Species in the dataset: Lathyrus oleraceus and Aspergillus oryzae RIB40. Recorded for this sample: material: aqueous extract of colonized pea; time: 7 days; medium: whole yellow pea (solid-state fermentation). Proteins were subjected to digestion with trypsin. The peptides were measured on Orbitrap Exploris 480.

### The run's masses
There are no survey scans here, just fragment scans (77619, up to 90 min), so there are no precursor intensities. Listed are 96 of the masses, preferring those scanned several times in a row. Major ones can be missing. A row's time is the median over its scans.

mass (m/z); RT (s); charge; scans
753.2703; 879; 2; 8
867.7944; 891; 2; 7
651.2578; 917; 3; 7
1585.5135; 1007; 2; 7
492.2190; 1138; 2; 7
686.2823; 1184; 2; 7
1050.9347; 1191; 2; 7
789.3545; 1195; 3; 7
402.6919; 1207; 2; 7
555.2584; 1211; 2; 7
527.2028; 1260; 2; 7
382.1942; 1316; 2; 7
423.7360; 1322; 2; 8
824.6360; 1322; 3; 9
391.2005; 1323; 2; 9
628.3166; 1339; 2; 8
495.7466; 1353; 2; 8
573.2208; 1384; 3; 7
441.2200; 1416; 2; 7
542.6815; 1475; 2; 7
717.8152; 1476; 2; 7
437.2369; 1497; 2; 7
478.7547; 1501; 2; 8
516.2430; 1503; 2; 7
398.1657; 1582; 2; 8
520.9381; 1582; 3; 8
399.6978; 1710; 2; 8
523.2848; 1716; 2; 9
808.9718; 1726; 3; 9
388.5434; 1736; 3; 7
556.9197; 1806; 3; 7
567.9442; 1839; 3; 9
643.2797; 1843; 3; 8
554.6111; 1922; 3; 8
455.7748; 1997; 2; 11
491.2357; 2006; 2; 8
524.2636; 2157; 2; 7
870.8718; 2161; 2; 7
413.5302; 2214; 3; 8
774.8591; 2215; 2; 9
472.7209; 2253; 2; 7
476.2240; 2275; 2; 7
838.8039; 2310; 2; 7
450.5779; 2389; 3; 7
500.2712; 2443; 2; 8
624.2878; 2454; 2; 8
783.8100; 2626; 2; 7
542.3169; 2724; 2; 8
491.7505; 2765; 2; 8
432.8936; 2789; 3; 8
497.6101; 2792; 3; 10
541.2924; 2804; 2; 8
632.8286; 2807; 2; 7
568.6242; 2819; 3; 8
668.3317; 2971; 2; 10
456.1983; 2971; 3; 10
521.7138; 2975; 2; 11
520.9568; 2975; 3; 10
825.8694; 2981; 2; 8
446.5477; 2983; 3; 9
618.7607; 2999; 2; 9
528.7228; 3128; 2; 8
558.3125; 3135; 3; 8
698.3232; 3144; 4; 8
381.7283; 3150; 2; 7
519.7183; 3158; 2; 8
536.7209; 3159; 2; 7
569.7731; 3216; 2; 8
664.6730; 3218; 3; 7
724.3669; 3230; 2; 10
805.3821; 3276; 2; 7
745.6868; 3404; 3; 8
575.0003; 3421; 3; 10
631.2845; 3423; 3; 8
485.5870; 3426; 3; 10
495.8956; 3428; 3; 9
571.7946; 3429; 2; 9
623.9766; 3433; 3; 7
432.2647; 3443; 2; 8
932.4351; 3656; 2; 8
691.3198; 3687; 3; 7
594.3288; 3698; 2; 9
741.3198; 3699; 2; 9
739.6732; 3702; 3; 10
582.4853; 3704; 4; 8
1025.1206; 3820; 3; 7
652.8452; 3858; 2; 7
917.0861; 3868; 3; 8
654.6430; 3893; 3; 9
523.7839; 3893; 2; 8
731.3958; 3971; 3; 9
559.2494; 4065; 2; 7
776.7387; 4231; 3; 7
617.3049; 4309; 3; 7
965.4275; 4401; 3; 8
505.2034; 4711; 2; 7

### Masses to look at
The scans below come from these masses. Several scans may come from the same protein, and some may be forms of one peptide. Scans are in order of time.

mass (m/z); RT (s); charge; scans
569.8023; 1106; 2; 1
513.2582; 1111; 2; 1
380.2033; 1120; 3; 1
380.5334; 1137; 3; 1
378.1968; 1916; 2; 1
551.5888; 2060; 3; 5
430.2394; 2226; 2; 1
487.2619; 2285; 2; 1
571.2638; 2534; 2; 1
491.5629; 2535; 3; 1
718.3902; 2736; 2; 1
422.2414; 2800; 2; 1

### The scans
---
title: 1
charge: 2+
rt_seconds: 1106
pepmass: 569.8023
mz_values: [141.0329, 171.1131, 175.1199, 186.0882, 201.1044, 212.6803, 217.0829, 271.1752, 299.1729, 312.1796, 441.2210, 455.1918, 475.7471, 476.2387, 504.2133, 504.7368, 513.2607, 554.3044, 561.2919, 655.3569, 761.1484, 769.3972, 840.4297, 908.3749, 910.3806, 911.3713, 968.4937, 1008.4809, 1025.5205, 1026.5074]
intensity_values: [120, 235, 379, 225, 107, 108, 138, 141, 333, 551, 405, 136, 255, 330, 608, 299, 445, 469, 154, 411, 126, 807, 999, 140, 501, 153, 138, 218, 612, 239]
Peak labels:
175.1199,y1
312.1796,y2
441.2210,y3
554.3044,y4
655.3569,y5
769.3972,y6
840.4297,y7
968.4937,y8
1025.5205,y9
513.2607,y9++
171.1131,b2
299.1729,b3
475.7471,y8-H2O++
476.2387,y8-NH3++
1008.4809,y9-NH3
271.1752,a3
561.2919,precursor-NH3++
186.0882,int. GQ
Putative peptide: IGQANTLEHR
Confidence: very strong, 99%

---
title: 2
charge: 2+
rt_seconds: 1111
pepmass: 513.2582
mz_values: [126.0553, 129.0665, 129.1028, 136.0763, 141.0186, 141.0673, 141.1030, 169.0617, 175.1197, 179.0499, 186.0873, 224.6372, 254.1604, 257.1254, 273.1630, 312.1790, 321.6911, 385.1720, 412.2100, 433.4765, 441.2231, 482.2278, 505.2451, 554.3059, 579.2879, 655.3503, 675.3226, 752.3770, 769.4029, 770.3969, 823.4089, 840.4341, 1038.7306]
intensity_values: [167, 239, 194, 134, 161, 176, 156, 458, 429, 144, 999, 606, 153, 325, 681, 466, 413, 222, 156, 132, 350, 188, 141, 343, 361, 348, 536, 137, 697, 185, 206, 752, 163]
Compared with scan 1, this peptide measures about 113.09 Da lighter. The peaks in common include that scan's y1, y2, y3, y4, y5, y6 and y7. Shifted by that mass: scan 1's b3 to 186.0873 (b2 here).
Peak labels:
175.1197,y1
312.1790,y2
441.2231,y3
554.3059,y4
655.3503,y5
769.4029,y6
840.4341,y7
186.0873,b2
257.1254,b3
752.3770,y6-NH3
823.4089,y7-NH3
412.2100,y7-NH3++
169.0617,b2-NH3
Putative peptide: GQANTLEHR
Confidence: very strong, 99%

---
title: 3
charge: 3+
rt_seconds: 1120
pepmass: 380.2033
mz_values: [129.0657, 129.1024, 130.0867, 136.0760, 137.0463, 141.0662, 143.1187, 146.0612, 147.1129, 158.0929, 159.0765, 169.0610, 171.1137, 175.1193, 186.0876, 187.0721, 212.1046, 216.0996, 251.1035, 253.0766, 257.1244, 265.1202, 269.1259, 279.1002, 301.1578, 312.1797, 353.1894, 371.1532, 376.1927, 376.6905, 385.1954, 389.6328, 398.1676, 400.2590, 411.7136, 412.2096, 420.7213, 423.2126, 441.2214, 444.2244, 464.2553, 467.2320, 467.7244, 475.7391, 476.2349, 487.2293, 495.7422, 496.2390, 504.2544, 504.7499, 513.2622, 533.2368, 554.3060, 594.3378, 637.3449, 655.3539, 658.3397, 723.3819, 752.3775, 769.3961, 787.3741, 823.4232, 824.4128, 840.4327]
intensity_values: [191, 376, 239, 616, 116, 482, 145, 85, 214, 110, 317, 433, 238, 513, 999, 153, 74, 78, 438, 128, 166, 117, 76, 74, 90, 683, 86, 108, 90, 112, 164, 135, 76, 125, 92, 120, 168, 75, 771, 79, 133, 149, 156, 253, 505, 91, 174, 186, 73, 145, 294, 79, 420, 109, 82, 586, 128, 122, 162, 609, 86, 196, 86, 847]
Same neutral mass as scan 1, at another charge and at about the same time. Recurring here: that scan's y1, y2, y3, y4, y5, y6, y7 and y9++.
Peak labels:
175.1193,y1
312.1797,y2
441.2214,y3
554.3060,y4
655.3539,y5
769.3961,y6
840.4327,y7
420.7213,y7++
513.2622,y9++
171.1137,b2
158.0929,y1-NH3
423.2126,y3-H2O
637.3449,y5-H2O
752.3775,y6-NH3
376.1927,y6-H2O++
376.6905,y6-NH3++
411.7136,y7-H2O++
412.2096,y7-NH3++
476.2349,y8-NH3++
504.2544,y9-H2O++
504.7499,y9-NH3++
143.1187,a2
186.0876,int. GQ
216.0996,int. NT
257.1244,int. GQA
Putative peptide: IGQANTLEHR
Confidence: very strong, 99%

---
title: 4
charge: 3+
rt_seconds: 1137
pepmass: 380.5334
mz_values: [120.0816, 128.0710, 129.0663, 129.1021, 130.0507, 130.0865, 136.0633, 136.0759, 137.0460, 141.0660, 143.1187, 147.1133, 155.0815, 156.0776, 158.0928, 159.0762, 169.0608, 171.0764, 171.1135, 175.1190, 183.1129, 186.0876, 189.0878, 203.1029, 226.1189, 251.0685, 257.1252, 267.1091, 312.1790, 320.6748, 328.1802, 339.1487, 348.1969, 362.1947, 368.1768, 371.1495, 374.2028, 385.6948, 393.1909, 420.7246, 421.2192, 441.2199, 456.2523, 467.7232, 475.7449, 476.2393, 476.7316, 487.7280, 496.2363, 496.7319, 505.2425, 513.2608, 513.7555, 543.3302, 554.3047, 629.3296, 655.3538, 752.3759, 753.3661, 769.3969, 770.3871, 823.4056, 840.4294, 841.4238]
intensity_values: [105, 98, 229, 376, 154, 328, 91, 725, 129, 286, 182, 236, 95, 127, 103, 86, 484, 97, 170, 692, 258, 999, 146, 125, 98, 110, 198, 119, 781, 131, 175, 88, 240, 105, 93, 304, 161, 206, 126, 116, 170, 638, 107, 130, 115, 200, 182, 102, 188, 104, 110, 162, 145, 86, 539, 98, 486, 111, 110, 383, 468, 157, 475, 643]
Against scan 1, the neutral mass is about 0.99 Da heavier. The peaks in common include scan 1's b2, y1, y2, y3, y4 and y5. Moved by the same mass, divided by the ion's charge: scan 1's y6 to 770.3871, y7 to 841.4238, y9++ to 513.7555.
Peak labels:
175.1190,y1
312.1790,y2
441.2199,y3
554.3047,y4
655.3538,y5
328.1802,y5++
770.3871,y6
385.6948,y6++
841.4238,y7
421.2192,y7++
513.7555,y9++
171.1135,b2
158.0928,y1-NH3
752.3759,y6-H2O
753.3661,y6-NH3
823.4056,y7-H2O
476.2393,y8-H2O++
476.7316,y8-NH3++
505.2425,y9-NH3++
143.1187,a2
186.0876,int. GQ
257.1252,int. GQA
267.1091,int. EH
Putative peptide: IGQAN(deam)TLEHR
Confidence: strong, 90%
Alternatives: IGQANTLEHR with an M+1 precursor (very weak, 5%)
Deamidation and a 13C precursor both add about 1 Da.

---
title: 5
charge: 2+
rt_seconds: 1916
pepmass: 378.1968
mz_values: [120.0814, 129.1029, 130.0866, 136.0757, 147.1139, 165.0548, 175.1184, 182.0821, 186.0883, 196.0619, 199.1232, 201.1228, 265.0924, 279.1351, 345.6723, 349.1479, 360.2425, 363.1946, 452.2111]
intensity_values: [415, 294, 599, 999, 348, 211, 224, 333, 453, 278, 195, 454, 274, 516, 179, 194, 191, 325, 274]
Peak labels: none
Putative peptide: no peptide assigned

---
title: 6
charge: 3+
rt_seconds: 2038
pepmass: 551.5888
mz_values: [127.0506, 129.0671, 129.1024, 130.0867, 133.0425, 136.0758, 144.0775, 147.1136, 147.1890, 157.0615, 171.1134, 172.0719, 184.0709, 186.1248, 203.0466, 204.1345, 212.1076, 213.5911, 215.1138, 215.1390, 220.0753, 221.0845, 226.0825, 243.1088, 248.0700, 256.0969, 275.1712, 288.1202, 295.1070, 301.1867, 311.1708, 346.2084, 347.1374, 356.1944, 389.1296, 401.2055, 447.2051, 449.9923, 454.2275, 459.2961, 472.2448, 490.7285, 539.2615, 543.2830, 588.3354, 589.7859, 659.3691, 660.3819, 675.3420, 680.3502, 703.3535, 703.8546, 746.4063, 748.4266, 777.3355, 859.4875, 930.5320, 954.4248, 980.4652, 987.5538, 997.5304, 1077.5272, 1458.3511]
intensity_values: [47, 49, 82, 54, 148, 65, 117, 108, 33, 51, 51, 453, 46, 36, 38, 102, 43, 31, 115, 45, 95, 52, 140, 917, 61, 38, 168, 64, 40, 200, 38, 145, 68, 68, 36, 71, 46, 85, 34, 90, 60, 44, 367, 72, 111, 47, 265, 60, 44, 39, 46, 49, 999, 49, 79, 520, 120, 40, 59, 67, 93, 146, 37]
Peak labels: none
Putative peptide: not identified
Part of the spectrum fits: NGAISAEIAAGK (2+), giving y1 147.1136, b2 172.0719, y2 204.1345, b3 243.1088, y3 275.1712, y4 346.2084, b4 356.1944, y5 459.2961, y6 588.3354, y7 659.3691, y8 746.4063, y9 859.4875, y10 930.5320, y11 987.5538

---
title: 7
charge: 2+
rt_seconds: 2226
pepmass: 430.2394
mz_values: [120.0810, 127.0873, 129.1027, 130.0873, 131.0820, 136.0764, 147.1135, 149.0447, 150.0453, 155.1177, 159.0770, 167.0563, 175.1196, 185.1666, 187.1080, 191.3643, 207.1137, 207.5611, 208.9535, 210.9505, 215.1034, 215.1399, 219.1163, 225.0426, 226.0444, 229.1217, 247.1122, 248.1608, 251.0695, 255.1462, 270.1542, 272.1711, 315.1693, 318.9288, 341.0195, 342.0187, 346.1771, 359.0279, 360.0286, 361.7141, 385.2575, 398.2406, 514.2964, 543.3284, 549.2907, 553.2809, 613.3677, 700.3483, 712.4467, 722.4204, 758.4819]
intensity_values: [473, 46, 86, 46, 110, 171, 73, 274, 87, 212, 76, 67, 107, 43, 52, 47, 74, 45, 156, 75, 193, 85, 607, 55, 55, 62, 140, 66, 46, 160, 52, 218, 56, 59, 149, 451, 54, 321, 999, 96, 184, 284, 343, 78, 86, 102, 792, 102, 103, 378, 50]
Peak labels:
175.1196,y1
272.1711,y2
385.2575,y3
514.2964,y4
613.3677,y5
712.4467,y6
247.1122,b2
346.1771,b3
255.1462,y2-NH3
219.1163,a2
398.2406,precursor-CH4SO++
Putative peptide: M(ox)VVEIPR
Confidence: very strong, 99%

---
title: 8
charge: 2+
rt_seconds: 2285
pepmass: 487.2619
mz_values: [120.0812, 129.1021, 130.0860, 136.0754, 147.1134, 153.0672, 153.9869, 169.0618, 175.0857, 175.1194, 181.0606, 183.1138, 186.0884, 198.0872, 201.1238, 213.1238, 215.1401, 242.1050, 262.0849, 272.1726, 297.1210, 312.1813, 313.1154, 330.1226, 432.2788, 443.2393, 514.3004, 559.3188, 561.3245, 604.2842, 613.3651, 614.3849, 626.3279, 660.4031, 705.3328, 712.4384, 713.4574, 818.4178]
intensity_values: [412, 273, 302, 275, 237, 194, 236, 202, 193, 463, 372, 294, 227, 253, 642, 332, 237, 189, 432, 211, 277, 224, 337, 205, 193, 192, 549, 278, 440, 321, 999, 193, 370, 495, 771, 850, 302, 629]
Relative to scan 7, the neutral mass is about 114.05 Da heavier. The peaks in common include that scan's y1, y2, y4, y5 and y6.
Peak labels:
175.1194,y1
272.1726,y2
514.3004,y4
613.3651,y5
712.4384,y6
262.0849,b2
198.0872,b2-CH4SO
Putative peptide: NM(ox)VVEIPR
Confidence: very strong, 99%

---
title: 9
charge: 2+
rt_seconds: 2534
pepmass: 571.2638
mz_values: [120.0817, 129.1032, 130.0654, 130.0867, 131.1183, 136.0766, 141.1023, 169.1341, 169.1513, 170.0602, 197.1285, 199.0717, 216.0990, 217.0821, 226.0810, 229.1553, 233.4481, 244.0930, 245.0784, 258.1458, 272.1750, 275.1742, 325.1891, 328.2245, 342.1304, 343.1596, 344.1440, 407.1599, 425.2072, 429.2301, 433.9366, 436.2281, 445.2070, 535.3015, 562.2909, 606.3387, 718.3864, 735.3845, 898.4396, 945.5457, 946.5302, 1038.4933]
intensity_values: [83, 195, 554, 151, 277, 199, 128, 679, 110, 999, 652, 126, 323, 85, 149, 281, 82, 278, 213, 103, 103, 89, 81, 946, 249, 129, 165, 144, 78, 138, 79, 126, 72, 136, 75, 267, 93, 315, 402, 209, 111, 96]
Peak labels:
606.3387,y5
735.3845,y6
898.4396,y7
244.0930,b2
407.1599,b3
129.1032,y1-H2O
130.0867,y1-NH3
258.1458,y2-H2O
226.0810,b2-H2O
216.0990,a2
136.0766,imm(Y)
Putative peptide: DQYEKMAEK
Confidence: weak, 60%
Alternatives: another sequence or form (weak, 40%)

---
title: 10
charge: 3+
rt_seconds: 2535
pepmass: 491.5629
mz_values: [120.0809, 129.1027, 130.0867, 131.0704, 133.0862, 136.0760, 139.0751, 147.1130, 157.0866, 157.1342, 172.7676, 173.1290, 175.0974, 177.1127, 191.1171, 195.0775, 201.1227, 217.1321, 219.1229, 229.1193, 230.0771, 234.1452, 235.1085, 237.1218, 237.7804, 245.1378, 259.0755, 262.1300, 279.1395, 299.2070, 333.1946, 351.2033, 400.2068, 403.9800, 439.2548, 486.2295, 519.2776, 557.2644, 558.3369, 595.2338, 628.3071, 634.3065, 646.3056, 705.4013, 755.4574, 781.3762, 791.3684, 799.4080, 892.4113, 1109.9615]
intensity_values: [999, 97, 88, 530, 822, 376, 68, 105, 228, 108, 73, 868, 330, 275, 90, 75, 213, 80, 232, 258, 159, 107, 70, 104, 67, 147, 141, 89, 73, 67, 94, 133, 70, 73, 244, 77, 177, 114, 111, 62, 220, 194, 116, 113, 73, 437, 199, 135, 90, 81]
Peak labels:
147.1130,y1
234.1452,y2
486.2295,y4
557.2644,y5
279.1395,y5++
628.3071,y6
791.3684,y7
892.4113,y8
129.1027,y1-H2O
130.0867,y1-NH3
235.1085,y4-NH3++
120.0809,imm(F)
136.0760,imm(Y)
Putative peptide: QSAFFTYAAHDSK
Confidence: strong, 95%

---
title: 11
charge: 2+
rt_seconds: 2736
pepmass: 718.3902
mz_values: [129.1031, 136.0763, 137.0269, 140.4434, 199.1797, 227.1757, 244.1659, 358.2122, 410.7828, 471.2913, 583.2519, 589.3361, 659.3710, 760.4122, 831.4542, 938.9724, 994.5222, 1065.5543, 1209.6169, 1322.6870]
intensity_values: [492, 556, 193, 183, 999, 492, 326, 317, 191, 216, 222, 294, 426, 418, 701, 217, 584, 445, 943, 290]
Peak labels:
244.1659,y2
358.2122,y3
471.2913,y4
659.3710,y6
760.4122,y7
831.4542,y8
994.5222,y9
1065.5543,y10
1209.6169,y12
1322.6870,y13
227.1757,b2
129.1031,y1-H2O
199.1797,a2
136.0763,imm(Y)
Putative peptide: LLGSAYATSTINPK
Confidence: very strong, 99%

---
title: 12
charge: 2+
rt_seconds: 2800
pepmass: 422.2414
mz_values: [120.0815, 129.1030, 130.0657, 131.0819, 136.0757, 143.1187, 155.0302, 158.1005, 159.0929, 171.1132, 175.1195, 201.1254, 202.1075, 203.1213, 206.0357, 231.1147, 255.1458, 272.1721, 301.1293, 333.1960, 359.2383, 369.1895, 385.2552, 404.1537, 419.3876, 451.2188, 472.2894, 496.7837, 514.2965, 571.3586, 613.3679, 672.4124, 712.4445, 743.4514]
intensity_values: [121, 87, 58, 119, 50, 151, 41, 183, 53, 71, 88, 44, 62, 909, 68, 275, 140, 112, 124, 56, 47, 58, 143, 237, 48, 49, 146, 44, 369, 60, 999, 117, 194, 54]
Compared with scan 7, this peptide measures about 16.00 Da lighter. Recurring here: that scan's y1, y2, y3, y4, y5 and y6. Moved by the same mass: that scan's b2 to 231.1147.
Peak labels:
175.1195,y1
272.1721,y2
385.2552,y3
514.2965,y4
613.3679,y5
712.4445,y6
231.1147,b2
255.1458,y2-NH3
203.1213,a2
Putative peptide: MVVEIPR
Confidence: very strong, 99%

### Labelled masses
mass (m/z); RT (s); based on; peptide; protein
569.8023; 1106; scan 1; IGQANTLEHR; inorganic diphosphatase (Q2UQ07)
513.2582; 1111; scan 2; GQANTLEHR; inorganic diphosphatase (Q2UQ07)
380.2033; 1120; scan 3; IGQANTLEHR; inorganic diphosphatase (Q2UQ07)
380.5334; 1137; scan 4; IGQAN(deam)TLEHR; inorganic diphosphatase (Q2UQ07)
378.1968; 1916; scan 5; not assigned; -
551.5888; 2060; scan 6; not assigned; -
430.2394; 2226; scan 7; M(ox)VVEIPR; inorganic diphosphatase (Q2UQ07)
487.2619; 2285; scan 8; NM(ox)VVEIPR; inorganic diphosphatase (Q2UQ07)
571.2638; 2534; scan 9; DQYEKMAEK (uncertain); KRT14 of Homo sapiens (or a close relative), a contaminant, if the peptide is right
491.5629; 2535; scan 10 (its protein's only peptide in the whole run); QSAFFTYAAHDSK; N-acetylglucosaminylphosphatidylinositol deacetylase (Q2TXX1) (rests on one peptide)
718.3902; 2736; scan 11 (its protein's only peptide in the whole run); LLGSAYATSTINPK; DNA, SC005 (Q2UPX3) (rests on one peptide)
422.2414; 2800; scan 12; MVVEIPR; inorganic diphosphatase (Q2UQ07)

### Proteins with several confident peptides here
- Scans 1, 2, 3, 4, 7, 8 and 12: 4 peptides of inorganic diphosphatase (AO090005001436, Q2UQ07). These scans cover residues 118-127 and 155-162 of its 186 residues.